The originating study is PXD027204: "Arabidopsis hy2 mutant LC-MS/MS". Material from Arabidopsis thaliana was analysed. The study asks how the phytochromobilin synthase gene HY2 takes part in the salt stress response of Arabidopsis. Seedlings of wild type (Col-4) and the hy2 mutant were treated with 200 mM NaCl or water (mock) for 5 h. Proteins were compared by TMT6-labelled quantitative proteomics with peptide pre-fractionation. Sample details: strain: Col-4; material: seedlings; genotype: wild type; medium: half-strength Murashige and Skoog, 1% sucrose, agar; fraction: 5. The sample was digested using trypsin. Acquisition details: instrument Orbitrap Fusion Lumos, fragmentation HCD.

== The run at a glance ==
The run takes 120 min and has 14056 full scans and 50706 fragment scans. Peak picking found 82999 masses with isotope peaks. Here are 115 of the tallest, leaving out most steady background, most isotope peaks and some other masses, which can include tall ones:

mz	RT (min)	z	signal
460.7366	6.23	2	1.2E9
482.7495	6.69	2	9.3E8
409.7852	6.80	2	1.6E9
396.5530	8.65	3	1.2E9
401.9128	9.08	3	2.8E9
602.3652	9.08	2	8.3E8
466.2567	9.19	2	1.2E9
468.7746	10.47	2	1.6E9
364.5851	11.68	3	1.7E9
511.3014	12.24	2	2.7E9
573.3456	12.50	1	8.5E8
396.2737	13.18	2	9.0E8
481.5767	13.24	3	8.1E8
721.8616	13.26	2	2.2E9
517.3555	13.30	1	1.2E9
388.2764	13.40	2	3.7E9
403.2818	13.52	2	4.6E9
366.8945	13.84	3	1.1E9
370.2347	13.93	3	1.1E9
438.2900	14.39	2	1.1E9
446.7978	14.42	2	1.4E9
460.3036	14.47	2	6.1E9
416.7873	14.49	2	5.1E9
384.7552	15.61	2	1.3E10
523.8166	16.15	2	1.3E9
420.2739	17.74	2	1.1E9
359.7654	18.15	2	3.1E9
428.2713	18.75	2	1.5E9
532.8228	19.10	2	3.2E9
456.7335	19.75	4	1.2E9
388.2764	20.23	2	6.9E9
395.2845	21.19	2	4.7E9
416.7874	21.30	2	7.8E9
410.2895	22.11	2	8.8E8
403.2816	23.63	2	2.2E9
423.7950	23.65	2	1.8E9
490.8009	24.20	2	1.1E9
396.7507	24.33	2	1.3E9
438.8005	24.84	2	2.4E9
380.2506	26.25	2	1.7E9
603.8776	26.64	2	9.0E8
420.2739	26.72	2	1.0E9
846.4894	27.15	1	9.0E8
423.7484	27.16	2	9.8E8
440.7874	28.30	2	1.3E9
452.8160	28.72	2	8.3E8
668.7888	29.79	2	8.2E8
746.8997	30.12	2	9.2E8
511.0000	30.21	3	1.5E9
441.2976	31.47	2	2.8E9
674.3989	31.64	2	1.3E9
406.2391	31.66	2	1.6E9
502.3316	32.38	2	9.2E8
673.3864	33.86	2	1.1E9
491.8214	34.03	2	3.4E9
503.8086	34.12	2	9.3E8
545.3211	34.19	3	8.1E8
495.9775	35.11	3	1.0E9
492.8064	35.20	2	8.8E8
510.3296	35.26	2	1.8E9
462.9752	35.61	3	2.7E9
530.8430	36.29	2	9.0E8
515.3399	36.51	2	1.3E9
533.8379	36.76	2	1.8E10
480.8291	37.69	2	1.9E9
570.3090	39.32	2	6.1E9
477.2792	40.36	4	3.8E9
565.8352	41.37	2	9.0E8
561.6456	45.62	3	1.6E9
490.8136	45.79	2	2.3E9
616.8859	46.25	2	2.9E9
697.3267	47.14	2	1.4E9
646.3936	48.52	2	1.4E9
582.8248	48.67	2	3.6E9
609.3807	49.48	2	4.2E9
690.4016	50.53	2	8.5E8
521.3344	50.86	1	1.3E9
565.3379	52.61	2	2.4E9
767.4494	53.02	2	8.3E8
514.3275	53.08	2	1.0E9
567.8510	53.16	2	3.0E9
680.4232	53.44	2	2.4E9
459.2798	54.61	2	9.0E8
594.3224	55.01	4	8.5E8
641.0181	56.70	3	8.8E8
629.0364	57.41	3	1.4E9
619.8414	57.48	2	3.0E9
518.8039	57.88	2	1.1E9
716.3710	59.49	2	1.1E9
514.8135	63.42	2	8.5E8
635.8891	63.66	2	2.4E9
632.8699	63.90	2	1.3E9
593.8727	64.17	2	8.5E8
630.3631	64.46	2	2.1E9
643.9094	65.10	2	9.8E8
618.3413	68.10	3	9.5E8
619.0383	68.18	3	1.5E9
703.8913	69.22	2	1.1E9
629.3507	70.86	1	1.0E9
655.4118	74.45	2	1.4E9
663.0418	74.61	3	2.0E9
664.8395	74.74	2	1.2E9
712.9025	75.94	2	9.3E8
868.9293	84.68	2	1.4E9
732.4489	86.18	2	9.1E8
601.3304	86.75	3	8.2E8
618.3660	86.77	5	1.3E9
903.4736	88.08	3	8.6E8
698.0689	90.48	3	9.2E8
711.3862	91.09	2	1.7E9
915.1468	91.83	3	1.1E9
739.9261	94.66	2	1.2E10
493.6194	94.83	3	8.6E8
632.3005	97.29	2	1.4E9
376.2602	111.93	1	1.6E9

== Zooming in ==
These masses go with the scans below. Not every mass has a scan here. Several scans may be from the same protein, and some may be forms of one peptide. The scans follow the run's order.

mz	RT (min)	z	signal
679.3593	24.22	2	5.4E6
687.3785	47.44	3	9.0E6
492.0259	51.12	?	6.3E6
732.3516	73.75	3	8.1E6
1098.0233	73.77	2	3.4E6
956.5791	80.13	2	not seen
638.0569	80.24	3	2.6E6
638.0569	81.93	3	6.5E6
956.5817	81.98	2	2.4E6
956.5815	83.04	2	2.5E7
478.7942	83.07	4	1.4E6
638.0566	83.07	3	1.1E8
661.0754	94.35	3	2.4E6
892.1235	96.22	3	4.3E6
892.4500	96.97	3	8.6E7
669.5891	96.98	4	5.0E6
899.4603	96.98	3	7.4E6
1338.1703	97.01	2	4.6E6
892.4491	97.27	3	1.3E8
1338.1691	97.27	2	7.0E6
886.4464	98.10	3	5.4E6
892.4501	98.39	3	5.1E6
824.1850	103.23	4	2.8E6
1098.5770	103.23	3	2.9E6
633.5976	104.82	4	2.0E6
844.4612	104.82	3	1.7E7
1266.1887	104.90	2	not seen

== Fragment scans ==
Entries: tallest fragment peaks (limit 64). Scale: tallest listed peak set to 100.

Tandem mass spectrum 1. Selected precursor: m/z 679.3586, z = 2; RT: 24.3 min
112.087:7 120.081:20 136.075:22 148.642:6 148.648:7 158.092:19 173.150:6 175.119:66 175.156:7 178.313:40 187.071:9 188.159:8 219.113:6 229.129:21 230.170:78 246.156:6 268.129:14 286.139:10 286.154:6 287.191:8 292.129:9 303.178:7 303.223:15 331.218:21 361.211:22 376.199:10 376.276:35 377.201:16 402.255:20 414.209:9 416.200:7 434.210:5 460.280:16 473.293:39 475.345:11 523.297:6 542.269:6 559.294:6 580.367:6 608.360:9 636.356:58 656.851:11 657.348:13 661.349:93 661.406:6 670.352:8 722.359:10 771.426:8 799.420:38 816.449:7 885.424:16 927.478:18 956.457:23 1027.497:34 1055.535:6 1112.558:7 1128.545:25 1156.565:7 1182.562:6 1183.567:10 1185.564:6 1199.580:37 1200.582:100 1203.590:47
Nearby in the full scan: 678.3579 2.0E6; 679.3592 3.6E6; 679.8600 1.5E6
Fragment assignments: 112.09 -> Imm-R-NH3; 136.08 -> Imm-Y; 158.09 -> y1-NH3; 175.12 -> y1; 229.13 -> y2-NH3; 230.17 -> intact tag; 246.16 -> y2; 286.15 -> y3-NH3; 303.18 -> y3; 303.22 -> a1; 331.22 -> b1; 402.26 -> b2; 414.21 -> y4-NH3; 473.29 -> b3; 542.27 -> y5-NH3; 559.29 -> y5; 608.36 -> a4; 636.36 -> b4; 670.35 -> prec-H2O++; 722.36 -> y6; 771.43 -> a5; 799.42 -> b5; 885.42 -> y7; 927.48 -> b6; 956.46 -> y8; 1027.50 -> y9; 1055.54 -> b7; 1112.56 -> b8
Rank 1: [TMT6plex]-TAAYYQQGAR
Probability: 99%
Protein: Fructose-bisphosphate aldolase 2, chloroplastic (FBA2, Q944G9) (or a close relative)

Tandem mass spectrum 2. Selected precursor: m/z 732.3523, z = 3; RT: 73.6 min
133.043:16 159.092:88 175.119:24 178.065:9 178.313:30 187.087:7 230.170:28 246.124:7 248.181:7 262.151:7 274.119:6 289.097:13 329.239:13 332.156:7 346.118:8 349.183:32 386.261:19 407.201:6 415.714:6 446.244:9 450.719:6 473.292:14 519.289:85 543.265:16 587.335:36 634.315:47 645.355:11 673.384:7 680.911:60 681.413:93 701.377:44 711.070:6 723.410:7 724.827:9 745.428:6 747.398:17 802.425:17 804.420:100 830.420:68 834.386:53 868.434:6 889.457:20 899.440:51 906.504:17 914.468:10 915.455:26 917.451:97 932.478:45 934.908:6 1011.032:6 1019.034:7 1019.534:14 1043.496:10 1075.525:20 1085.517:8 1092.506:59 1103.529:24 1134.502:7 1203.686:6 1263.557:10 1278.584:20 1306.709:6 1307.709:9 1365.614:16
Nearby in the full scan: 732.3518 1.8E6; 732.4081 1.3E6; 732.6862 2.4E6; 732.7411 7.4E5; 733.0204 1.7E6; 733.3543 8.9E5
Fragment assignments: 133.04 -> Imm-C(cam); 159.09 -> Imm-W; 175.12 -> y1; 230.17 -> intact tag; 246.12 -> int SW-CO; 262.15 -> y2; 274.12 -> int SW; 289.10 -> int C[Carbamidomethyl]Q; 329.24 -> b1; 332.16 -> y3-NH3; 346.12 -> int C[Carbamidomethyl]QG; 349.18 -> y3; 386.26 -> b2; 473.29 -> b3; 519.29 -> y5; 587.34 -> b4; 634.32 -> y6; 673.38 -> a5; 701.38 -> b5; 747.40 -> y7; 802.43 -> a6; 804.42 -> y8; 830.42 -> b6; 889.46 -> a7; 899.44 -> b7-H2O; 914.47 -> y9-H2O; 915.46 -> y9-NH3; 917.45 -> b7; 932.48 -> y9; 1085.52 -> b8-H2O; 1092.51 -> y10; 1103.53 -> b8; 1263.56 -> b9; 1278.58 -> y11; 1365.61 -> y12
Rank 1: [TMT6plex]-VGSNNESWC[Carbamidomethyl]QGLDGLSSR
Probability: 99%
Protein: Fructose-bisphosphate aldolase 2, chloroplastic (FBA2, Q944G9)

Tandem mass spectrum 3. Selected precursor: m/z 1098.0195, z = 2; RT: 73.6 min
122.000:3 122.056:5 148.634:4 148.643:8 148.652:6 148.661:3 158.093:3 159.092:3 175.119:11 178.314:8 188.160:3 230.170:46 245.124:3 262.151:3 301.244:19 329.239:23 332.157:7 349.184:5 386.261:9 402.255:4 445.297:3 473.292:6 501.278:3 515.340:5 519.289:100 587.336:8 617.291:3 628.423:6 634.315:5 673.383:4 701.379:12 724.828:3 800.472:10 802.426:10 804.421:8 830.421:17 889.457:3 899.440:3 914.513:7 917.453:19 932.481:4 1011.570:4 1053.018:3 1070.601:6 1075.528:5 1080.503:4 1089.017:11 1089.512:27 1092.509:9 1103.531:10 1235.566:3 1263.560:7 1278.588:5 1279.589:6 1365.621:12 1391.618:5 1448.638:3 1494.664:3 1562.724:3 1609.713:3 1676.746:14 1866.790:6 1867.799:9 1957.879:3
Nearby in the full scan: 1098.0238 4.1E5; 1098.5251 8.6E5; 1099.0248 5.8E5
The same neutral mass as scan 2, at another charge and at about the same time. Shared peaks include that scan's y3, y5, y6, y8, y9, y10, y11 and y12.
Fragment assignments: 158.09 -> y1-NH3; 159.09 -> Imm-W; 175.12 -> y1; 230.17 -> intact tag; 245.12 -> y2-NH3; 262.15 -> y2; 301.24 -> a1; 329.24 -> b1; 332.16 -> y3-NH3; 349.18 -> y3; 386.26 -> b2; 445.30 -> a3; 473.29 -> b3; 501.28 -> y5-H2O; 519.29 -> y5; 587.34 -> b4; 617.29 -> y6-NH3; 634.32 -> y6; 673.38 -> a5; 701.38 -> b5; 802.43 -> a6; 804.42 -> y8; 830.42 -> b6; 889.46 -> a7; 899.44 -> b7-H2O; 917.45 -> b7; 932.48 -> y9; 1089.02 -> prec-H2O++; 1089.51 -> prec-NH3++; 1092.51 -> y10; 1103.53 -> b8; 1235.57 -> a9; 1263.56 -> b9; 1278.59 -> y11; 1279.59 -> y11 iso1; 1365.62 -> y12; 1391.62 -> b10; 1448.64 -> b11; 1494.66 -> y13; 1676.75 -> b13; 1866.79 -> y17; 1867.80 -> y17 iso1
Rank 1: [TMT6plex]-VGSNNESWC[Carbamidomethyl]QGLDGLSSR
Probability: 99%
Protein: Fructose-bisphosphate aldolase 2, chloroplastic (FBA2, Q944G9)

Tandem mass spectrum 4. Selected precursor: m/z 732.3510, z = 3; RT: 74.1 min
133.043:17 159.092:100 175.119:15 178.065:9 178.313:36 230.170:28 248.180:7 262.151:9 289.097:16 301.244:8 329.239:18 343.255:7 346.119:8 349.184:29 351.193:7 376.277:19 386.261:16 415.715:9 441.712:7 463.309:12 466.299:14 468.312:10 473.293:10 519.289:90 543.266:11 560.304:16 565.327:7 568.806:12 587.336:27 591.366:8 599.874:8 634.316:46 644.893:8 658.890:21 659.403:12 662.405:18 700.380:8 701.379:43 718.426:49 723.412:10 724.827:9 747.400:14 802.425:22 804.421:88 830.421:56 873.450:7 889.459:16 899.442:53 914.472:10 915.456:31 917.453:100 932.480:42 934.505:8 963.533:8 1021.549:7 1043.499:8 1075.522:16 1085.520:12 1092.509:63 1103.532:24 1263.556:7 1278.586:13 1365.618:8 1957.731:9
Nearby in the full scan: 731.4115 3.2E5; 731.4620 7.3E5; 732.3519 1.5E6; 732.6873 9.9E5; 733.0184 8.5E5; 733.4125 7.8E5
The same precursor as scan 2. The peaks in common include scan 2's y5, y6, y7, y8, y9, y10, y11 and y12.
Fragment assignments: 133.04 -> Imm-C(cam); 159.09 -> Imm-W; 175.12 -> y1; 230.17 -> intact tag; 262.15 -> y2; 289.10 -> int C[Carbamidomethyl]Q; 301.24 -> a1; 329.24 -> b1; 346.12 -> int C[Carbamidomethyl]QG; 349.18 -> y3; 386.26 -> b2; 473.29 -> b3; 519.29 -> y5; 587.34 -> b4; 634.32 -> y6; 701.38 -> b5; 747.40 -> y7; 802.43 -> a6; 804.42 -> y8; 830.42 -> b6; 889.46 -> a7; 899.44 -> b7-H2O; 914.47 -> y9-H2O; 915.46 -> y9-NH3; 917.45 -> b7; 932.48 -> y9; 1085.52 -> b8-H2O; 1092.51 -> y10; 1103.53 -> b8; 1263.56 -> b9; 1278.59 -> y11; 1365.62 -> y12
Rank 1: [TMT6plex]-VGSNNESWC[Carbamidomethyl]QGLDGLSSR
Probability: 99%
Protein: Fructose-bisphosphate aldolase 2, chloroplastic (FBA2, Q944G9)

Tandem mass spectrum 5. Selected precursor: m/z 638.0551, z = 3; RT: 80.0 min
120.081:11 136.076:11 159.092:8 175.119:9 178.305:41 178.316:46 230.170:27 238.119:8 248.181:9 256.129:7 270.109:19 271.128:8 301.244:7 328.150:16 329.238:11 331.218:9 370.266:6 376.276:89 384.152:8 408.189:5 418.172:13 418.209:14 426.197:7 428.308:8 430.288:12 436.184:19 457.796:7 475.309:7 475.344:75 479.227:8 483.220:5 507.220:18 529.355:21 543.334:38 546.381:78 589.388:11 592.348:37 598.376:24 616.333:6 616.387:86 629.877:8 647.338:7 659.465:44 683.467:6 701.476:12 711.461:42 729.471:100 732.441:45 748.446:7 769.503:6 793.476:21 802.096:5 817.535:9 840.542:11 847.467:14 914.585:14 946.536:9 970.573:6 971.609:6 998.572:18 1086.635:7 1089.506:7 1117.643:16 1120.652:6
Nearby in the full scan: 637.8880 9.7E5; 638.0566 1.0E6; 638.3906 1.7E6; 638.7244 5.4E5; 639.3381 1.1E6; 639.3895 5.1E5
Fragment assignments: 230.17 -> intact tag; 238.12 -> int PSA-H2O; 256.13 -> int PSA; 270.11 -> int PN[Deamidated]G; 331.22 -> b1; 376.28 -> y1; 430.29 -> b2; 457.80 -> y7++; 475.34 -> y2; 529.36 -> b3; 546.38 -> y3; 592.35 -> y10++; 598.38 -> b4-H2O; 616.39 -> b4; 659.47 -> y4; 701.48 -> a5; 711.46 -> b5-H2O; 729.47 -> b5; 817.54 -> y6; 914.59 -> y7; 970.57 -> a8; 971.61 -> y8; 998.57 -> b8; 1086.64 -> y9
Rank 1: [TMT6plex]-TVVSIPN[Deamidated]GPSALAVK[TMT6plex]
Probability: 98%
Protein: Fructose-bisphosphate aldolase 2, chloroplastic (FBA2, Q944G9) (or a close relative)

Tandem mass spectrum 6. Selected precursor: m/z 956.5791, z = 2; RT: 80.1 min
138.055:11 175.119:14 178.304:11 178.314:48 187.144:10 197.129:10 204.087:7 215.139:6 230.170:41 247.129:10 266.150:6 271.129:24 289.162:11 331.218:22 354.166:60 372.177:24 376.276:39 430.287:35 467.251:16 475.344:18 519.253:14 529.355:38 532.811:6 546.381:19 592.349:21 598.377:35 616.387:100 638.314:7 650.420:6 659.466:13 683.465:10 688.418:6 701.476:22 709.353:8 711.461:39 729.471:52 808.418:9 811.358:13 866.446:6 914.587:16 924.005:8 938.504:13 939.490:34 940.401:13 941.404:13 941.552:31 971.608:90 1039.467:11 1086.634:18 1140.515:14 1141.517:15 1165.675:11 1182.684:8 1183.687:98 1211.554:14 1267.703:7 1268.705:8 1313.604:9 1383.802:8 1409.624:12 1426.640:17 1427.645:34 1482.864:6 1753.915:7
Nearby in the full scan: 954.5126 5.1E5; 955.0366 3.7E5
The same neutral mass as scan 5, at another charge and at about the same time. Recurring here: that scan's y1, y2, y3, y4, y7, y8, y9 and y10++.
Fragment assignments: 230.17 -> intact tag; 331.22 -> b1; 376.28 -> y1; 430.29 -> b2; 475.34 -> y2; 529.36 -> b3; 546.38 -> y3; 592.35 -> y10++; 598.38 -> b4-H2O; 616.39 -> b4; 659.47 -> y4; 701.48 -> a5; 711.46 -> b5-H2O; 729.47 -> b5; 914.59 -> y7; 941.55 -> b7; 971.61 -> y8; 1086.63 -> y9; 1165.68 -> y10-H2O; 1183.69 -> y10; 1383.80 -> y12; 1482.86 -> y13
Rank 1: [TMT6plex]-TVVSIPN[Deamidated]GPSALAVK[TMT6plex]
Probability: 99%
Protein: Fructose-bisphosphate aldolase 2, chloroplastic (FBA2, Q944G9) (or a close relative)

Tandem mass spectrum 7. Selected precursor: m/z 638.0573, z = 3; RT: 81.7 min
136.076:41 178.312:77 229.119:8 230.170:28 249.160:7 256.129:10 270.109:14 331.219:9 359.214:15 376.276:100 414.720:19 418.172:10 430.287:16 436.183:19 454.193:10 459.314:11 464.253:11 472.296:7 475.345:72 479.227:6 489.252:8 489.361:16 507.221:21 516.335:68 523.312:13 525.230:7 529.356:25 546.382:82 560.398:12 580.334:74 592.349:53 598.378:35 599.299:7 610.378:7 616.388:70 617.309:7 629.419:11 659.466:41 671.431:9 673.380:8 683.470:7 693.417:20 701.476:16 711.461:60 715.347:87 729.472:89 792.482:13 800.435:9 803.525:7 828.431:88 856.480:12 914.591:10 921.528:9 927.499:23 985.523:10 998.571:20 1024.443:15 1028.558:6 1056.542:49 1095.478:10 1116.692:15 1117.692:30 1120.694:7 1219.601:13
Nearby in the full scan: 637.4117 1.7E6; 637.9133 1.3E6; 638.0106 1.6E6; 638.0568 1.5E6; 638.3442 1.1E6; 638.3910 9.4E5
Same neutral mass as scan 6, in a different charge state, but 2 min later. Recurring here: that scan's b4, b5, y1, y2, y3, y4, y7 and y10++.
Fragment assignments: 230.17 -> intact tag; 256.13 -> int PSA; 270.11 -> int PN[Deamidated]G; 331.22 -> b1; 376.28 -> y1; 430.29 -> b2; 454.19 -> int PN[Deamidated]GPS; 475.35 -> y2; 525.23 -> int PN[Deamidated]GPSA; 529.36 -> b3; 546.38 -> y3; 592.35 -> y10++; 598.38 -> b4-H2O; 616.39 -> b4; 659.47 -> y4; 701.48 -> a5; 711.46 -> b5-H2O; 729.47 -> b5; 914.59 -> y7; 998.57 -> b8
Rank 1: [TMT6plex]-TVVSIPN[Deamidated]GPSALAVK[TMT6plex]
Probability: 95%
Protein: Fructose-bisphosphate aldolase 2, chloroplastic (FBA2, Q944G9) (or a close relative)

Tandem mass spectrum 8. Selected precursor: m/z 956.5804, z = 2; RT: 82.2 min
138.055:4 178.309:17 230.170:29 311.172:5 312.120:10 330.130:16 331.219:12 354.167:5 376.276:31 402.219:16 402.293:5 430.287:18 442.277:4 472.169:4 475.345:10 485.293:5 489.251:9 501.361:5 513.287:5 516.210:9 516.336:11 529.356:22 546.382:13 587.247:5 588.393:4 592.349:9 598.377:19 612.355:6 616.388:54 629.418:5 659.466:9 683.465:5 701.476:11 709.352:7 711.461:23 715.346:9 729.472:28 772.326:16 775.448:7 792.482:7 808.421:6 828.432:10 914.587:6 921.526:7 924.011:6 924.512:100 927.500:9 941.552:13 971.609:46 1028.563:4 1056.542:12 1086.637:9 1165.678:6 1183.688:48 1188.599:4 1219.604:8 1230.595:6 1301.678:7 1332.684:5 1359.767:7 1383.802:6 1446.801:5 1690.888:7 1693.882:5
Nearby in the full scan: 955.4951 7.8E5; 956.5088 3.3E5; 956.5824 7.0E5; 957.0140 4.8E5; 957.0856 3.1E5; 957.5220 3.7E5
The same precursor as scan 6, but 2 min later. Shared peaks include that scan's y3, y4, y7, y8, y9, y10, y10++ and y12.
Fragment assignments: 230.17 -> intact tag; 331.22 -> b1; 376.28 -> y1; 402.29 -> a2; 430.29 -> b2; 475.35 -> y2; 501.36 -> a3; 529.36 -> b3; 546.38 -> y3; 588.39 -> a4; 592.35 -> y10++; 598.38 -> b4-H2O; 616.39 -> b4; 659.47 -> y4; 701.48 -> a5; 711.46 -> b5-H2O; 729.47 -> b5; 914.59 -> y7; 941.55 -> b7; 971.61 -> y8; 1086.64 -> y9; 1165.68 -> y10-H2O; 1183.69 -> y10; 1383.80 -> y12
Rank 1: [TMT6plex]-TVVSIPN[Deamidated]GPSALAVK[TMT6plex]
Probability: 99%
Protein: Fructose-bisphosphate aldolase 2, chloroplastic (FBA2, Q944G9) (or a close relative)

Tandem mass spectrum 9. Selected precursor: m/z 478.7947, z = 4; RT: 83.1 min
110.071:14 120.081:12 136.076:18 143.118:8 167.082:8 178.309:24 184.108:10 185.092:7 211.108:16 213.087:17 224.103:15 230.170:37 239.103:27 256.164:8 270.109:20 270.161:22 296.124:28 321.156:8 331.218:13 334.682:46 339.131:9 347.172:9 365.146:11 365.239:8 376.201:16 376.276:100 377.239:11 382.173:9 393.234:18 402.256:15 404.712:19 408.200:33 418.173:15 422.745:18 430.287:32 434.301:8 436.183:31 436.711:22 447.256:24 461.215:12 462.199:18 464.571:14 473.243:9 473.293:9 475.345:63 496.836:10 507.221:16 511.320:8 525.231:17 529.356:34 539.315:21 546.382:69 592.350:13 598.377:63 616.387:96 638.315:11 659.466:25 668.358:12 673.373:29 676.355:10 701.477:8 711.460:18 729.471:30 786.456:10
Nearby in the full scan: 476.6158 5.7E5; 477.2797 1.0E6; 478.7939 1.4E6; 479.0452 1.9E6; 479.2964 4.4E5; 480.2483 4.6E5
Same neutral mass as scan 7, at another charge. The peaks in common include that scan's b3, b4, b5, y1, y2, y3, y4 and y10++.
Fragment assignments: 167.08 -> int PS-H2O; 185.09 -> int PS; 213.09 -> int PN[Deamidated]; 230.17 -> intact tag; 256.16 -> int ALA; 270.11 -> int PN[Deamidated]G; 331.22 -> b1; 376.28 -> y1; 430.29 -> b2; 475.35 -> y2; 525.23 -> int PN[Deamidated]GPSA; 529.36 -> b3; 546.38 -> y3; 592.35 -> y10++; 598.38 -> b4-H2O; 616.39 -> b4; 659.47 -> y4; 701.48 -> a5; 711.46 -> b5-H2O; 729.47 -> b5
Rank 1: [TMT6plex]-TVVSIPN[Deamidated]GPSALAVK[TMT6plex]
Probability: 90%
Protein: Fructose-bisphosphate aldolase 2, chloroplastic (FBA2, Q944G9) (or a close relative)

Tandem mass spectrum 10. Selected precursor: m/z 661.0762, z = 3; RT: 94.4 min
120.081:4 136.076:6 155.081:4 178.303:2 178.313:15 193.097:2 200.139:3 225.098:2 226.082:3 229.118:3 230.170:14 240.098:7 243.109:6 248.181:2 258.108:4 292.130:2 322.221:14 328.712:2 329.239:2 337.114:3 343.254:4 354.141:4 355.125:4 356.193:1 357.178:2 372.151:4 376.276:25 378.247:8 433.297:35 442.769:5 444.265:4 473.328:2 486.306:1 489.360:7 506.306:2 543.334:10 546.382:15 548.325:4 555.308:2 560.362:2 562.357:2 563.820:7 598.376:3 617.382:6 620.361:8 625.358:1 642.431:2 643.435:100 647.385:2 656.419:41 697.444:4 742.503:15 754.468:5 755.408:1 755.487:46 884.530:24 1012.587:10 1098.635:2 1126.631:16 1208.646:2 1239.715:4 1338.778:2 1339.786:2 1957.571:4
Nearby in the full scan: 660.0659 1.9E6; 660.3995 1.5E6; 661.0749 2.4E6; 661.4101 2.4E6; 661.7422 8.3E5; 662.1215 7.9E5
Fragment assignments: 155.08 -> int PG; 229.12 -> int VE; 230.17 -> intact tag; 240.10 -> int EQ-H2O; 243.11 -> int QN; 258.11 -> int EQ; 322.22 -> y4++; 329.24 -> b1; 354.14 -> int EQN-H2O; 356.19 -> int QNI; 357.18 -> int VEQ; 372.15 -> int EQN; 376.28 -> y1; 444.27 -> b2; 489.36 -> y2; 543.33 -> b3; 546.38 -> y3; 643.44 -> y4; 656.42 -> b4; 742.50 -> y5; 755.49 -> b5; 884.53 -> b6; 1012.59 -> b7; 1098.64 -> a8; 1126.63 -> b8; 1239.72 -> b9; 1338.78 -> b10; 1339.79 -> b10 iso1
Rank 1: [TMT6plex]-VDVLVEQNIVPGIK[TMT6plex]
Probability: 99%
Protein: Fructose-bisphosphate aldolase 2, chloroplastic (FBA2, Q944G9) (or a close relative)

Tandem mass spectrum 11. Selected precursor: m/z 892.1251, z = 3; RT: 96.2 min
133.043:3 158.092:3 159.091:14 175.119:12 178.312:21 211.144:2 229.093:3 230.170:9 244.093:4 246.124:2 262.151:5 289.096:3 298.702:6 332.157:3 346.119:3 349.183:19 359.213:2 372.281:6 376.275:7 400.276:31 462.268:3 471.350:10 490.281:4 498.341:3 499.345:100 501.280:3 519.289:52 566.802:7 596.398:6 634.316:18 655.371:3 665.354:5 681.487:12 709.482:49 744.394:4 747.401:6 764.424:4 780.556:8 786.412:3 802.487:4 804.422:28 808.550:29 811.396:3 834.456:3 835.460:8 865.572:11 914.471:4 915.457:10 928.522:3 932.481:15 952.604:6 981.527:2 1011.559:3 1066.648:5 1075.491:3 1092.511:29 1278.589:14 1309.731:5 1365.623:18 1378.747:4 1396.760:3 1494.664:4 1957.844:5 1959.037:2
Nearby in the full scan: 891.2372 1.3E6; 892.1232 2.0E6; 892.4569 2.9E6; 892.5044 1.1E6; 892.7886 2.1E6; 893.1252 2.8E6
Against scan 2, this peptide measures about 479.32 Da heavier. Shared peaks include that scan's y5, y6, y7, y8, y9, y10, y11 and y12. Shifted by that mass: that scan's b1 to 808.55 (b6 here), b2 to 865.57 (b7 here), b3 to 952.60 (b8 here), b4 to 1066.65 (b9 here), b6 to 1309.73 (b11 here).
Fragment assignments: 133.04 -> Imm-C(cam); 158.09 -> y1-NH3; 159.09 -> Imm-W; 175.12 -> y1; 211.14 -> int PL; 229.09 -> int NN; 230.17 -> intact tag; 244.09 -> int NE; 262.15 -> y2; 289.10 -> int C[Carbamidomethyl]Q; 332.16 -> y3-NH3; 346.12 -> int C[Carbamidomethyl]QG; 349.18 -> y3; 372.28 -> a2; 400.28 -> b2; 462.27 -> y4; 471.35 -> a3; 499.35 -> b3; 501.28 -> y5-H2O; 519.29 -> y5; 596.40 -> b4; 634.32 -> y6; 681.49 -> a5; 709.48 -> b5; 747.40 -> y7; 780.56 -> a6; 786.41 -> y8-H2O; 804.42 -> y8; 808.55 -> b6; 865.57 -> b7; 914.47 -> y9-H2O; 915.46 -> y9-NH3; 932.48 -> y9; 952.60 -> b8; 1066.65 -> b9; 1075.49 -> y10-NH3; 1092.51 -> y10; 1278.59 -> y11; 1309.73 -> b11; 1365.62 -> y12; 1378.75 -> b12-H2O; 1396.76 -> b12; 1494.66 -> y13
Rank 1: [TMT6plex]-GLVPLVGSNNESWC[Carbamidomethyl]QGLDGLSSR
Probability: 99%
Protein: Fructose-bisphosphate aldolase 2, chloroplastic (FBA2, Q944G9)

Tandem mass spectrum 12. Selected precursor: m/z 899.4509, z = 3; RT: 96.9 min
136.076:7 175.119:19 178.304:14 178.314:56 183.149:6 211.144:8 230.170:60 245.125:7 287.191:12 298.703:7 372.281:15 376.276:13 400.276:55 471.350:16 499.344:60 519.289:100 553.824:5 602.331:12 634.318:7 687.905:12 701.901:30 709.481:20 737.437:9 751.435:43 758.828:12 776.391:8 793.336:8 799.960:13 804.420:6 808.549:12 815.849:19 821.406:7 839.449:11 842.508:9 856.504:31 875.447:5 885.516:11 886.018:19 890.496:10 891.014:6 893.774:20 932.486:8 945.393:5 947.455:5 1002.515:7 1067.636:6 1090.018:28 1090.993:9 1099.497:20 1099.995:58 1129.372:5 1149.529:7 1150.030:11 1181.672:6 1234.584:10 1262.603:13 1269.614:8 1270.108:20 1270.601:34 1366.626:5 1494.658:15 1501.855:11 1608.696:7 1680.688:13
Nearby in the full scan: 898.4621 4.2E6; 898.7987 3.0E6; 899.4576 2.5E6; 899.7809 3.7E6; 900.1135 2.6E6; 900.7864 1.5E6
Compared with scan 11, this peptide measures about 21.98 Da heavier. Shared peaks include scan 11's b3, b5, b6, y1, y5, y6, y8 and y9.
Fragment assignments: 175.12 -> y1; 230.17 -> intact tag; 245.13 -> y2-NH3; 287.19 -> b1; 372.28 -> a2; 400.28 -> b2; 471.35 -> a3; 499.34 -> b3; 519.29 -> y5; 634.32 -> y6; 709.48 -> b5; 758.83 -> y13++; 804.42 -> y8; 808.55 -> b6; 815.85 -> y14++; 893.77 -> prec-NH3+++; 932.49 -> y9; 1090.99 -> y20-NH3++; 1099.50 -> y20++
Rank 1: [TMT6plex]-GLVPLVGSNNESWC[Carbamidomethyl]QGLDGLSSR and a sodium ion in place of a proton (+21.982 Da), position not fixed by the fragments
Probability: 90%
Protein: Fructose-bisphosphate aldolase 2, chloroplastic (FBA2, Q944G9)

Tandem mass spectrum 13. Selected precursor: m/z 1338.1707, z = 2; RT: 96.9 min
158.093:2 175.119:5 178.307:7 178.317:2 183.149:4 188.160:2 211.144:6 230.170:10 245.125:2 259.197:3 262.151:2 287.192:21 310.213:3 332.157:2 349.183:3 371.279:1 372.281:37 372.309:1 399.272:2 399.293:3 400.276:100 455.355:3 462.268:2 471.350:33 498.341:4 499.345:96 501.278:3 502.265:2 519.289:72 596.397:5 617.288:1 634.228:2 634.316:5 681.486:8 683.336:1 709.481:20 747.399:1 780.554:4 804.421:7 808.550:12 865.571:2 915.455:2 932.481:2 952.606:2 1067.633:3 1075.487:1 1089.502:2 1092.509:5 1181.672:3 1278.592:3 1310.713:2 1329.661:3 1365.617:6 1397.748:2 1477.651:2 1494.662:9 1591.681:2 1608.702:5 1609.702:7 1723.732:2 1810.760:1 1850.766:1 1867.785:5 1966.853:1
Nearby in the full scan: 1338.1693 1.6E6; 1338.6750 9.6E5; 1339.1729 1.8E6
Relative to scan 11, this peptide measures about 0.97 Da heavier. Recurring here: that scan's y6, y7, y8, y9, y10, y11, y12 and y13. Moved by the same mass: that scan's b9 to 1067.63, b11 to 1310.71, b12 to 1397.75.
Fragment assignments: 158.09 -> y1-NH3; 175.12 -> y1; 183.15 -> int PL-CO; 211.14 -> int PL; 230.17 -> intact tag; 245.13 -> y2-NH3; 259.20 -> a1; 262.15 -> y2; 287.19 -> b1; 310.21 -> int LVP; 332.16 -> y3-NH3; 349.18 -> y3; 372.28 -> a2; 400.28 -> b2; 462.27 -> y4; 471.35 -> a3; 499.35 -> b3; 501.28 -> y5-H2O; 502.27 -> y5-NH3; 519.29 -> y5; 596.40 -> b4; 617.29 -> y6-NH3; 634.32 -> y6; 681.49 -> a5; 709.48 -> b5; 747.40 -> y7; 780.55 -> a6; 804.42 -> y8; 808.55 -> b6; 865.57 -> b7; 915.46 -> y9-NH3; 932.48 -> y9; 952.61 -> b8; 1067.63 -> b9; 1075.49 -> y10-NH3; 1092.51 -> y10; 1181.67 -> b10; 1278.59 -> y11; 1310.71 -> b11; 1329.66 -> prec-NH3++; 1365.62 -> y12; 1397.75 -> b12; 1477.65 -> y13-NH3; 1494.66 -> y13; 1591.68 -> y14-NH3; 1608.70 -> y14; 1609.70 -> y14 iso1; 1723.73 -> y15; 1810.76 -> y16; 1850.77 -> y17-NH3; 1867.79 -> y17; 1966.85 -> y18
Rank 1: [TMT6plex]-GLVPLVGSN[Deamidated]NESWC[Carbamidomethyl]QGLDGLSSR
Probability: 98%
Protein: Fructose-bisphosphate aldolase 2, chloroplastic (FBA2, Q944G9)

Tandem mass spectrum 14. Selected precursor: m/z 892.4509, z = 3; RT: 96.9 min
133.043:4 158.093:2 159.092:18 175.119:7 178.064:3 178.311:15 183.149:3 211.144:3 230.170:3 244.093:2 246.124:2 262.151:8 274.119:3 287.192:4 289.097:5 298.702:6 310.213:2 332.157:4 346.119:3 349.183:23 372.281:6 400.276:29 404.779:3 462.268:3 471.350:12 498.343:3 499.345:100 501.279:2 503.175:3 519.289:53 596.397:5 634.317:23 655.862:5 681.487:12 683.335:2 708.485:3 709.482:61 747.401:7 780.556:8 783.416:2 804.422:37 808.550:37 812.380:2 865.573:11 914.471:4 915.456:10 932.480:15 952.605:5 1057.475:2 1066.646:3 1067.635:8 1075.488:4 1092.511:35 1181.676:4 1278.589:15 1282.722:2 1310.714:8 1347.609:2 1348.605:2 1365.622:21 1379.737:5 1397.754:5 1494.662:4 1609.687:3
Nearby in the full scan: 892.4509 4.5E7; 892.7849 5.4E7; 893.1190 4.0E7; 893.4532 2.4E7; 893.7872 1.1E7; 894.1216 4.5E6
The same neutral mass as scan 13, at another charge and at about the same time. A modification may sit on another residue here, which would move the fragments between the two sites. The peaks in common include scan 13's y6, y7, y8, y9, y10, y11, y12 and y13.
Fragment assignments: 133.04 -> Imm-C(cam); 158.09 -> y1-NH3; 159.09 -> Imm-W; 175.12 -> y1; 183.15 -> int PL-CO; 211.14 -> int PL; 230.17 -> intact tag; 246.12 -> int SW-CO; 262.15 -> y2; 274.12 -> int SW; 287.19 -> b1; 289.10 -> int C[Carbamidomethyl]Q; 310.21 -> int LVP; 332.16 -> y3-NH3; 346.12 -> int C[Carbamidomethyl]QG; 349.18 -> y3; 372.28 -> a2; 400.28 -> b2; 462.27 -> y4; 471.35 -> a3; 499.35 -> b3; 501.28 -> y5-H2O; 519.29 -> y5; 596.40 -> b4; 634.32 -> y6; 681.49 -> a5; 709.48 -> b5; 747.40 -> y7; 780.56 -> a6; 804.42 -> y8; 808.55 -> b6; 865.57 -> b7; 914.47 -> y9-H2O; 915.46 -> y9-NH3; 932.48 -> y9; 952.61 -> b8; 1066.65 -> b9; 1075.49 -> y10-NH3; 1092.51 -> y10; 1181.68 -> b10; 1278.59 -> y11; 1282.72 -> a11; 1310.71 -> b11; 1347.61 -> y12-H2O; 1348.61 -> y12-NH3; 1365.62 -> y12; 1379.74 -> b12-H2O; 1397.75 -> b12; 1494.66 -> y13; 1609.69 -> y14
Rank 1: [TMT6plex]-GLVPLVGSNN[Deamidated]ESWC[Carbamidomethyl]QGLDGLSSR
Probability: 65%
Runners-up: [TMT6plex]-GLVPLVGSN[Deamidated]NESWC[Carbamidomethyl]QGLDGLSSR [35%]
Too few site-determining ions to place the modification firmly.
Protein: Fructose-bisphosphate aldolase 2, chloroplastic (FBA2, Q944G9)

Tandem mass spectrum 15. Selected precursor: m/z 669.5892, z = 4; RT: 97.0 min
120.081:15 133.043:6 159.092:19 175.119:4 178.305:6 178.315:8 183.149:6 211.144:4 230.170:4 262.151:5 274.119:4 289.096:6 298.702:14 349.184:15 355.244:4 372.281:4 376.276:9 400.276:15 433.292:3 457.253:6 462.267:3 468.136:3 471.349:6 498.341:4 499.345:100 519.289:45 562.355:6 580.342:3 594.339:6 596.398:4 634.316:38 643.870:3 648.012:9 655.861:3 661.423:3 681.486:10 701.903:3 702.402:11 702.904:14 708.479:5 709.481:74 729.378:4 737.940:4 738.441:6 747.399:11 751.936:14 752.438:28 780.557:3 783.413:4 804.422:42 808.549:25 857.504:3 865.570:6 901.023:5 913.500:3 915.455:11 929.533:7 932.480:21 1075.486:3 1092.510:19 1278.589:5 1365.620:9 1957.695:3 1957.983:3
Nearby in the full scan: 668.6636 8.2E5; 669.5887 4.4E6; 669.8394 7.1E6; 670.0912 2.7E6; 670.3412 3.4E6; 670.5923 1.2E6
Same neutral mass as scan 13, in a different charge state and at about the same time. Recurring here: scan 13's y5, y6, y7, y8, y9, y10, y11 and y12.
Fragment assignments: 133.04 -> Imm-C(cam); 159.09 -> Imm-W; 175.12 -> y1; 183.15 -> int PL-CO; 211.14 -> int PL; 230.17 -> intact tag; 262.15 -> y2; 274.12 -> int SW; 289.10 -> int C[Carbamidomethyl]Q; 349.18 -> y3; 372.28 -> a2; 400.28 -> b2; 462.27 -> y4; 471.35 -> a3; 499.35 -> b3; 519.29 -> y5; 596.40 -> b4; 634.32 -> y6; 681.49 -> a5; 709.48 -> b5; 747.40 -> y7; 780.56 -> a6; 804.42 -> y8; 808.55 -> b6; 865.57 -> b7; 915.46 -> y9-NH3; 932.48 -> y9; 1075.49 -> y10-NH3; 1092.51 -> y10; 1278.59 -> y11; 1365.62 -> y12
Rank 1: [TMT6plex]-GLVPLVGSN[Deamidated]NESWC[Carbamidomethyl]QGLDGLSSR
Probability: 50%
Runners-up: [TMT6plex]-GLVPLVGSNN[Deamidated]ESWC[Carbamidomethyl]QGLDGLSSR [40%]
Protein: Fructose-bisphosphate aldolase 2, chloroplastic (FBA2, Q944G9)

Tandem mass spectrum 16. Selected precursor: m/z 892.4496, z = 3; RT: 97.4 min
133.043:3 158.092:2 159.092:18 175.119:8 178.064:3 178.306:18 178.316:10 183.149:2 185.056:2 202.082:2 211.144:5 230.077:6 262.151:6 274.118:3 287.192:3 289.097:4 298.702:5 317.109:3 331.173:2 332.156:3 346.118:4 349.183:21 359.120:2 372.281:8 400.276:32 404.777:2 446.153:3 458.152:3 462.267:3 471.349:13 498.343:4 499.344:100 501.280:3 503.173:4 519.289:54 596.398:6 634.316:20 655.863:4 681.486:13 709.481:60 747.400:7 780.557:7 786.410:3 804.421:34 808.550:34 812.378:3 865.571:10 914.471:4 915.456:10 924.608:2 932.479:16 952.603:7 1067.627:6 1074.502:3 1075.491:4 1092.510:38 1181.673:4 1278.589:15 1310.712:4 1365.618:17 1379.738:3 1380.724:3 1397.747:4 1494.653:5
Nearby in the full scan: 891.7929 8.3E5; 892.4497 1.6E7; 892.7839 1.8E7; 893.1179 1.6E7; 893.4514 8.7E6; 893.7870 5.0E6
Same neutral mass as scan 13, at another charge. The peaks in common include scan 13's y6, y7, y8, y9, y10, y11, y12 and y13.
Fragment assignments: 133.04 -> Imm-C(cam); 158.09 -> y1-NH3; 159.09 -> Imm-W; 175.12 -> y1; 183.15 -> int PL-CO; 202.08 -> int N[Deamidated]N-CO; 211.14 -> int PL; 230.08 -> int N[Deamidated]N; 262.15 -> y2; 274.12 -> int SW; 287.19 -> b1; 289.10 -> int C[Carbamidomethyl]Q; 317.11 -> int SN[Deamidated]N; 331.17 -> y3-H2O; 332.16 -> y3-NH3; 346.12 -> int C[Carbamidomethyl]QG; 349.18 -> y3; 359.12 -> int N[Deamidated]NE; 372.28 -> a2; 400.28 -> b2; 446.15 -> int SN[Deamidated]NE; 462.27 -> y4; 471.35 -> a3; 499.34 -> b3; 501.28 -> y5-H2O; 519.29 -> y5; 596.40 -> b4; 634.32 -> y6; 681.49 -> a5; 709.48 -> b5; 747.40 -> y7; 780.56 -> a6; 786.41 -> y8-H2O; 804.42 -> y8; 808.55 -> b6; 865.57 -> b7; 914.47 -> y9-H2O; 915.46 -> y9-NH3; 924.61 -> a8; 932.48 -> y9; 952.60 -> b8; 1067.63 -> b9; 1074.50 -> y10-H2O; 1075.49 -> y10-NH3; 1092.51 -> y10; 1181.67 -> b10; 1278.59 -> y11; 1310.71 -> b11; 1365.62 -> y12; 1379.74 -> b12-H2O; 1380.72 -> b12-NH3; 1397.75 -> b12; 1494.65 -> y13
Rank 1: [TMT6plex]-GLVPLVGSN[Deamidated]NESWC[Carbamidomethyl]QGLDGLSSR
Probability: 90%
Runners-up: [TMT6plex]-GLVPLVGSNN[Deamidated]ESWC[Carbamidomethyl]QGLDGLSSR [5%]
Too few site-determining ions to place the modification firmly.
Protein: Fructose-bisphosphate aldolase 2, chloroplastic (FBA2, Q944G9)

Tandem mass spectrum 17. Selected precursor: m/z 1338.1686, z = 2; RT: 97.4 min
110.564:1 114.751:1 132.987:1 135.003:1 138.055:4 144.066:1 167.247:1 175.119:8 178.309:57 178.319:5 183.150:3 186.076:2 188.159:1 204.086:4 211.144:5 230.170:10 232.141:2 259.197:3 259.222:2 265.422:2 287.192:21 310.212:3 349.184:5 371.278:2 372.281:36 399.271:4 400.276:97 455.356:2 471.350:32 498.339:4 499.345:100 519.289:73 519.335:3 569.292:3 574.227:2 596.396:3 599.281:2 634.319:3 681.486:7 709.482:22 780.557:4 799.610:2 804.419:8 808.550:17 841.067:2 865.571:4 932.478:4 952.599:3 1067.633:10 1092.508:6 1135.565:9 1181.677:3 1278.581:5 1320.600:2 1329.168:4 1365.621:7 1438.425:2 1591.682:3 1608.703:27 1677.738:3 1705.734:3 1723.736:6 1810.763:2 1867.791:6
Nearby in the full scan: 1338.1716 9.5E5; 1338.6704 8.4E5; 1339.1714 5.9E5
Same precursor as scan 13. The peaks in common include scan 13's y9, y10, y11, y12, y14, y15, y16 and y17.
Fragment assignments: 175.12 -> y1; 183.15 -> int PL-CO; 211.14 -> int PL; 230.17 -> intact tag; 259.20 -> a1; 287.19 -> b1; 310.21 -> int LVP; 349.18 -> y3; 372.28 -> a2; 400.28 -> b2; 471.35 -> a3; 499.35 -> b3; 519.29 -> y5; 569.29 -> int PLVGSN[Deamidated]; 596.40 -> b4; 634.32 -> y6; 681.49 -> a5; 709.48 -> b5; 780.56 -> a6; 804.42 -> y8; 808.55 -> b6; 865.57 -> b7; 932.48 -> y9; 952.60 -> b8; 1067.63 -> b9; 1092.51 -> y10; 1181.68 -> b10; 1278.58 -> y11; 1329.17 -> prec-H2O++; 1365.62 -> y12; 1591.68 -> y14-NH3; 1608.70 -> y14; 1705.73 -> y15-H2O; 1723.74 -> y15; 1810.76 -> y16; 1867.79 -> y17
Rank 1: [TMT6plex]-GLVPLVGSN[Deamidated]NESWC[Carbamidomethyl]QGLDGLSSR
Probability: 99%
Protein: Fructose-bisphosphate aldolase 2, chloroplastic (FBA2, Q944G9)

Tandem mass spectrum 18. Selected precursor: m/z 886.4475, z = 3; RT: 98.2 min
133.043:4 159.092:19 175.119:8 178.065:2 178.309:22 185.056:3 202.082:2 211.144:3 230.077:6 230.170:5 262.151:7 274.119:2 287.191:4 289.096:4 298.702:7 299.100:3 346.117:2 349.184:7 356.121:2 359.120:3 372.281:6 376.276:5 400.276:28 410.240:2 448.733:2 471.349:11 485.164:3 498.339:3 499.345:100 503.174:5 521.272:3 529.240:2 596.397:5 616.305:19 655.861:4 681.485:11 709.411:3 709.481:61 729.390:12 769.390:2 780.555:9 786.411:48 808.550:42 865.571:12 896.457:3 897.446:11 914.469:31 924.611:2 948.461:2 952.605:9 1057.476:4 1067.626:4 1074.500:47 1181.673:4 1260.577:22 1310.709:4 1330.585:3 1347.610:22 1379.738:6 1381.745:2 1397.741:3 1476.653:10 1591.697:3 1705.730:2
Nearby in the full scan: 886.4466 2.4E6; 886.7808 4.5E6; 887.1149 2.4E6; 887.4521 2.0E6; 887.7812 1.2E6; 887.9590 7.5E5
Fragment assignments: 133.04 -> Imm-C(cam); 159.09 -> Imm-W; 175.12 -> y1; 202.08 -> int SN; 211.14 -> int PL; 230.17 -> intact tag; 262.15 -> y2; 274.12 -> int SW; 287.19 -> b1; 289.10 -> int C[Carbamidomethyl]Q; 299.10 -> int SNN[Ammonia-loss]; 346.12 -> int C[Carbamidomethyl]QG; 349.18 -> y3; 356.12 -> int GSNN[Ammonia-loss]; 372.28 -> a2; 400.28 -> b2; 471.35 -> a3; 499.35 -> b3; 596.40 -> b4; 616.31 -> y6-H2O; 681.49 -> a5; 709.48 -> b5; 729.39 -> y7-H2O; 780.56 -> a6; 786.41 -> y8-H2O; 808.55 -> b6; 865.57 -> b7; 914.47 -> y9-H2O; 924.61 -> a8; 952.61 -> b8; 1074.50 -> y10-H2O; 1260.58 -> y11-H2O; 1347.61 -> y12-H2O; 1379.74 -> b12; 1476.65 -> y13-H2O; 1705.73 -> y15
Rank 1: [TMT6plex]-GLVPLVGSNN[Ammonia-loss]ESWC[Carbamidomethyl]QGLDGLSSR
Probability: 40%
Runners-up: [TMT6plex]-GLVPLVGSN[Ammonia-loss]NESWC[Carbamidomethyl]QGLDGLSSR [25%]; something else [35%]
Too few site-determining ions to place the modification firmly.
Protein: Fructose-bisphosphate aldolase 2, chloroplastic (FBA2, Q944G9), if the peptide is right

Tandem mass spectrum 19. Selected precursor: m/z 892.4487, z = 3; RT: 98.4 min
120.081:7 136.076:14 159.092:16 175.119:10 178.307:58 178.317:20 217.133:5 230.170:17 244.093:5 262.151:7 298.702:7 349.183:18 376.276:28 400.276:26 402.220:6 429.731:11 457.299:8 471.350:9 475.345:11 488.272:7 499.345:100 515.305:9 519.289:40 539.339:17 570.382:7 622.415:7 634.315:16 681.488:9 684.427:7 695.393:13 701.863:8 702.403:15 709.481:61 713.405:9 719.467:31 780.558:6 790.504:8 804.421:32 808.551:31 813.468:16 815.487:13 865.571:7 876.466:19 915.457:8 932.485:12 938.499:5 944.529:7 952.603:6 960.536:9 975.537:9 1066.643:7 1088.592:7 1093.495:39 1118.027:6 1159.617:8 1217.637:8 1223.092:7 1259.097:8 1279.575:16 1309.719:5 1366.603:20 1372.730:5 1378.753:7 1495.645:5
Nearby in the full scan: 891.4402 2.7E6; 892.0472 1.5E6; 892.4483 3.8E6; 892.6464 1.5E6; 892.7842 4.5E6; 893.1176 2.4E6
The same neutral mass as scan 17, in a different charge state. A modification may sit on another residue here, which would move the fragments between the two sites. Shared peaks include that scan's b6, b7, b8, y1, y3, y5, y6 and y8.
Fragment assignments: 159.09 -> Imm-W; 175.12 -> y1; 230.17 -> intact tag; 244.09 -> int NE; 262.15 -> y2; 349.18 -> y3; 400.28 -> b2; 471.35 -> a3; 499.35 -> b3; 519.29 -> y5; 634.32 -> y6; 681.49 -> a5; 709.48 -> b5; 780.56 -> a6; 804.42 -> y8; 808.55 -> b6; 865.57 -> b7; 915.46 -> y9-H2O; 952.60 -> b8; 1066.64 -> b9; 1093.50 -> y10; 1279.58 -> y11; 1366.60 -> y12; 1378.75 -> b12-H2O; 1495.65 -> y13
Rank 1: [TMT6plex]-GLVPLVGSNNESWC[Carbamidomethyl]Q[Deamidated]GLDGLSSR
Probability: 98%
Protein: Fructose-bisphosphate aldolase 2, chloroplastic (FBA2, Q944G9)

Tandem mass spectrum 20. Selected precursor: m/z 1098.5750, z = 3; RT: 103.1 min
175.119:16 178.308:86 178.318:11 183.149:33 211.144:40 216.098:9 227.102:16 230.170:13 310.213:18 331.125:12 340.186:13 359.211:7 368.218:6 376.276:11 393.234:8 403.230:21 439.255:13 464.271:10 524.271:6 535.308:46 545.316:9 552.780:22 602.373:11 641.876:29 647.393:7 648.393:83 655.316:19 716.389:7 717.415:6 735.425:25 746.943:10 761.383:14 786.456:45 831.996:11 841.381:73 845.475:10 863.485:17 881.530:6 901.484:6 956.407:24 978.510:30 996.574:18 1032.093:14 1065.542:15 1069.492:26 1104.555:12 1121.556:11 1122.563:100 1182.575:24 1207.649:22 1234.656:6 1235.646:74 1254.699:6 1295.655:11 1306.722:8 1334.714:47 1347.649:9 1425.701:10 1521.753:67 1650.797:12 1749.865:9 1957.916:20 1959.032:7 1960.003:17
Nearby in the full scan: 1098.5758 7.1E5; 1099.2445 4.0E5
Fragment assignments: 175.12 -> y1; 183.15 -> int PI-CO; 211.14 -> int PI; 216.10 -> int SQ; 227.10 -> int EP; 230.17 -> intact tag; 310.21 -> int LVP; 331.13 -> int SQD; 340.19 -> int PEI; 393.23 -> b1; 403.23 -> y3; 439.26 -> int PIVE; 464.27 -> b2; 535.31 -> b3; 648.39 -> b4; 655.32 -> y5; 717.42 -> b5-H2O; 735.43 -> b5; 761.38 -> y13++; 841.38 -> y7; 845.48 -> b6-H2O; 863.49 -> b6; 956.41 -> y8; 978.51 -> b7; 1065.54 -> b8; 1069.49 -> y9; 1104.56 -> b9-H2O; 1122.56 -> b9; 1182.58 -> y10; 1207.65 -> a10; 1235.65 -> b10; 1295.66 -> y11; 1306.72 -> a11; 1334.71 -> b11; 1521.75 -> y13; 1650.80 -> y14; 1749.87 -> y15; 1960.00 -> y17
Rank 1: [TMT6plex]-YAAISQDSGLVPIVEPEILLDGEHDIDR
Probability: 99%
Protein: Fructose-bisphosphate aldolase 2, chloroplastic (FBA2, Q944G9)
Looks chimeric with: [TMT6plex]-SVEPAPK[TMT6plex]DPILGVTEAFLADPSPEK[TMT6plex] (3+), giving 376.28 -> y1; 545.32 -> b3; 602.37 -> y3; 786.46 -> y5; 901.48 -> y6

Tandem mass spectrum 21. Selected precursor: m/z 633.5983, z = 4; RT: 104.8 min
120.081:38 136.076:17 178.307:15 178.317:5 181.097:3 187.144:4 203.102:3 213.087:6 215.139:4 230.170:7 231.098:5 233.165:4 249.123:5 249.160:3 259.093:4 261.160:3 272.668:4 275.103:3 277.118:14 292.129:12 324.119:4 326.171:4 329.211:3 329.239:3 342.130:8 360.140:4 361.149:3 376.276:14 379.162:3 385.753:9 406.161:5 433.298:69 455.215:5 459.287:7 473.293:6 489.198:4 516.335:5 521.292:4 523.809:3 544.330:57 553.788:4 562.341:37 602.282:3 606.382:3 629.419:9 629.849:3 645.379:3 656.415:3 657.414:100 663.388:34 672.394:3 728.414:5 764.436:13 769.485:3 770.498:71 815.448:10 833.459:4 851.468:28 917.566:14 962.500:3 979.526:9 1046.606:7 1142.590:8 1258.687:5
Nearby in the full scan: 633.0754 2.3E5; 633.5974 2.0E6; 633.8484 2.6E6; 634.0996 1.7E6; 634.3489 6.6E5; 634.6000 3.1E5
Fragment assignments: 120.08 -> Imm-F; 136.08 -> Imm-Y; 187.14 -> int TL-CO; 203.10 -> int TT; 213.09 -> int ET-H2O; 215.14 -> int TL; 230.17 -> intact tag; 231.10 -> int ET; 233.17 -> int LF-CO; 249.12 -> int FE-CO; 259.09 -> int EE; 261.16 -> int LF; 272.67 -> y3-H2O++; 277.12 -> int FE; 292.13 -> int YQ; 329.24 -> b1; 342.13 -> int EET-H2O; 360.14 -> int EET; 361.15 -> int YQS-H2O; 376.28 -> y1; 379.16 -> int YQS; 406.16 -> int FEE; 433.30 -> y2; 473.29 -> b3; 516.34 -> a4; 544.33 -> b4; 562.34 -> y3; 629.42 -> a5; 645.38 -> y4-H2O; 657.41 -> b5; 663.39 -> y4; 764.44 -> y5; 770.50 -> b6; 833.46 -> y6-H2O; 851.47 -> y6; 917.57 -> b7; 962.50 -> y7-NH3; 979.53 -> y7; 1046.61 -> b8; 1142.59 -> y8; 1258.69 -> b10-H2O
Rank 1: [TMT6plex]-VSGAILFEETLYQSTTEGK[TMT6plex]
Probability: 99%
Protein: Fructose-bisphosphate aldolase 2, chloroplastic (FBA2, Q944G9)

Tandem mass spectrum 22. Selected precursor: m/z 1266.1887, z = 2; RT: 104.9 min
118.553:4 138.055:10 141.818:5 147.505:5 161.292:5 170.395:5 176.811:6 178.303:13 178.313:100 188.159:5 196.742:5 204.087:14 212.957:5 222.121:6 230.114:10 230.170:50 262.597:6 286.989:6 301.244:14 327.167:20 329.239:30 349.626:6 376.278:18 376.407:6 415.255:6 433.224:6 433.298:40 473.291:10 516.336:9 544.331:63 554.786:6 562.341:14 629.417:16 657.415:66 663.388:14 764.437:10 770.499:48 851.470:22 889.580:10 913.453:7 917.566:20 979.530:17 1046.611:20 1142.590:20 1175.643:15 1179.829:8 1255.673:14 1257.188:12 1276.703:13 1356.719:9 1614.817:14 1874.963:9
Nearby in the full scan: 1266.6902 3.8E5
The same neutral mass as scan 21, in a different charge state and at about the same time. Shared peaks include scan 21's y1, y2, y3, y4, y5, y6, y7 and y8.
Fragment assignments: 230.17 -> intact tag; 301.24 -> a1; 329.24 -> b1; 376.28 -> y1; 433.30 -> y2; 473.29 -> b3; 516.34 -> a4; 544.33 -> b4; 562.34 -> y3; 629.42 -> a5; 657.42 -> b5; 663.39 -> y4; 764.44 -> y5; 770.50 -> b6; 851.47 -> y6; 917.57 -> b7; 979.53 -> y7; 1046.61 -> b8; 1142.59 -> y8; 1175.64 -> b9; 1255.67 -> y9; 1257.19 -> prec-H2O++; 1276.70 -> b10; 1356.72 -> y10; 1614.82 -> y12; 1874.96 -> y14
Rank 1: [TMT6plex]-VSGAILFEETLYQSTTEGK[TMT6plex]
Probability: 99%
Protein: Fructose-bisphosphate aldolase 2, chloroplastic (FBA2, Q944G9)

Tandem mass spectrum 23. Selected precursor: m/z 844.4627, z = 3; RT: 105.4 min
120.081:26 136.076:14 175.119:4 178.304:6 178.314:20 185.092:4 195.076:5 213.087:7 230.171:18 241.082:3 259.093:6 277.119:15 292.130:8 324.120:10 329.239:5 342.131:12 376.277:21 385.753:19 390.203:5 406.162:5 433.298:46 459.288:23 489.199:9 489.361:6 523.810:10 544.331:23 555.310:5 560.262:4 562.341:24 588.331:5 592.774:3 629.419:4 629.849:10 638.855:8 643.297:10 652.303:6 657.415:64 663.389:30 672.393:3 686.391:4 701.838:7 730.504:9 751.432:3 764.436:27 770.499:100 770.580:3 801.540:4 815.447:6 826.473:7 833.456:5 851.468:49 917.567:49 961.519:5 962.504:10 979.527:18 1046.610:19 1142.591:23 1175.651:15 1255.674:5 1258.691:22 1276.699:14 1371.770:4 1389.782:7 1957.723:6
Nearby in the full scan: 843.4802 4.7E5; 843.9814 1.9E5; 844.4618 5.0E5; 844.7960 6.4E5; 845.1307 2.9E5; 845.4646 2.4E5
Same neutral mass as scan 21, in a different charge state. Shared peaks include that scan's y1, y2, y3, y4, y5, y6, y7 and y8.
Fragment assignments: 120.08 -> Imm-F; 136.08 -> Imm-Y; 230.17 -> intact tag; 241.08 -> int EE-H2O; 259.09 -> int EE; 277.12 -> int FE; 292.13 -> int YQ; 329.24 -> b1; 376.28 -> y1; 390.20 -> int LFE; 406.16 -> int FEE; 433.30 -> y2; 544.33 -> b4; 562.34 -> y3; 629.42 -> a5; 657.42 -> b5; 663.39 -> y4; 764.44 -> y5; 770.50 -> b6; 833.46 -> y6-H2O; 851.47 -> y6; 917.57 -> b7; 961.52 -> y7-H2O; 962.50 -> y7-NH3; 979.53 -> y7; 1046.61 -> b8; 1142.59 -> y8; 1175.65 -> b9; 1255.67 -> y9; 1258.69 -> b10-H2O; 1276.70 -> b10; 1371.77 -> b11-H2O; 1389.78 -> b11
Rank 1: [TMT6plex]-VSGAILFEETLYQSTTEGK[TMT6plex]
Probability: 99%
Protein: Fructose-bisphosphate aldolase 2, chloroplastic (FBA2, Q944G9)

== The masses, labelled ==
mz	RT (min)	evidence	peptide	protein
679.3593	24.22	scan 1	[TMT6plex]-TAAYYQQGAR	FBA2 (or a close relative)
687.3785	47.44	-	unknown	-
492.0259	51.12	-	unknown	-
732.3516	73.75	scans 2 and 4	[TMT6plex]-VGSNNESWC[Carbamidomethyl]QGLDGLSSR	FBA2
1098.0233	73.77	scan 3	[TMT6plex]-VGSNNESWC[Carbamidomethyl]QGLDGLSSR	FBA2
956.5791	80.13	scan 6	[TMT6plex]-TVVSIPN[Deamidated]GPSALAVK[TMT6plex]	FBA2 (or a close relative)
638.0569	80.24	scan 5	[TMT6plex]-TVVSIPN[Deamidated]GPSALAVK[TMT6plex]	FBA2 (or a close relative)
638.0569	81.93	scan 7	[TMT6plex]-TVVSIPN[Deamidated]GPSALAVK[TMT6plex]	FBA2 (or a close relative)
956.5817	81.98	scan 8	[TMT6plex]-TVVSIPN[Deamidated]GPSALAVK[TMT6plex]	FBA2 (or a close relative)
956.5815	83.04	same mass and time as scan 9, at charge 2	[TMT6plex]-TVVSIPN[Deamidated]GPSALAVK[TMT6plex]	FBA2 (or a close relative)
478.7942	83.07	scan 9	[TMT6plex]-TVVSIPN[Deamidated]GPSALAVK[TMT6plex]	FBA2 (or a close relative)
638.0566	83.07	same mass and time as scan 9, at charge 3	[TMT6plex]-TVVSIPN[Deamidated]GPSALAVK[TMT6plex]	FBA2 (or a close relative)
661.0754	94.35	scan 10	[TMT6plex]-VDVLVEQNIVPGIK[TMT6plex]	FBA2 (or a close relative)
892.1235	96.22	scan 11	[TMT6plex]-GLVPLVGSNNESWC[Carbamidomethyl]QGLDGLSSR	FBA2
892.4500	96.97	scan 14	[TMT6plex]-GLVPLVGSNN[Deamidated]ESWC[Carbamidomethyl]QGLDGLSSR (site uncertain)	FBA2
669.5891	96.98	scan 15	[TMT6plex]-GLVPLVGSN[Deamidated]NESWC[Carbamidomethyl]QGLDGLSSR (uncertain)	FBA2
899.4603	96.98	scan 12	[TMT6plex]-GLVPLVGSNNESWC[Carbamidomethyl]QGLDGLSSR + a sodium ion in place of a proton (+21.982 Da) (site open)	FBA2
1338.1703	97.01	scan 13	[TMT6plex]-GLVPLVGSN[Deamidated]NESWC[Carbamidomethyl]QGLDGLSSR	FBA2
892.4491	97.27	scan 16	[TMT6plex]-GLVPLVGSN[Deamidated]NESWC[Carbamidomethyl]QGLDGLSSR (site uncertain)	FBA2
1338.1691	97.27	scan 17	[TMT6plex]-GLVPLVGSN[Deamidated]NESWC[Carbamidomethyl]QGLDGLSSR	FBA2
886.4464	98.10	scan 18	[TMT6plex]-GLVPLVGSNN[Ammonia-loss]ESWC[Carbamidomethyl]QGLDGLSSR (only a guess)	FBA2, if the peptide is right
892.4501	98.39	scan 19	[TMT6plex]-GLVPLVGSNNESWC[Carbamidomethyl]Q[Deamidated]GLDGLSSR	FBA2
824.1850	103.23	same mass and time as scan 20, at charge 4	[TMT6plex]-YAAISQDSGLVPIVEPEILLDGEHDIDR	FBA2
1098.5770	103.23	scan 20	[TMT6plex]-YAAISQDSGLVPIVEPEILLDGEHDIDR	FBA2
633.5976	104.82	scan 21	[TMT6plex]-VSGAILFEETLYQSTTEGK[TMT6plex]	FBA2
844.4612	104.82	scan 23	[TMT6plex]-VSGAILFEETLYQSTTEGK[TMT6plex]	FBA2
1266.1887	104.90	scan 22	[TMT6plex]-VSGAILFEETLYQSTTEGK[TMT6plex]	FBA2

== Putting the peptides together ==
- Scans 1, 2, 3, 4, 5, 6, 7, 8, 9, 10, 11, 12, 13, 14, 15, 16, 17, 19, 20, 21, 22 and 23: 7 peptides of Fructose-bisphosphate aldolase 2, chloroplastic (FBA2, Q944G9). These scans cover residues 112-130, 133-146, 150-182, 188-202 and 211-238 of its 398 residues. 3 of the peptides could also come from a close relative. Scan 18 may belong here too.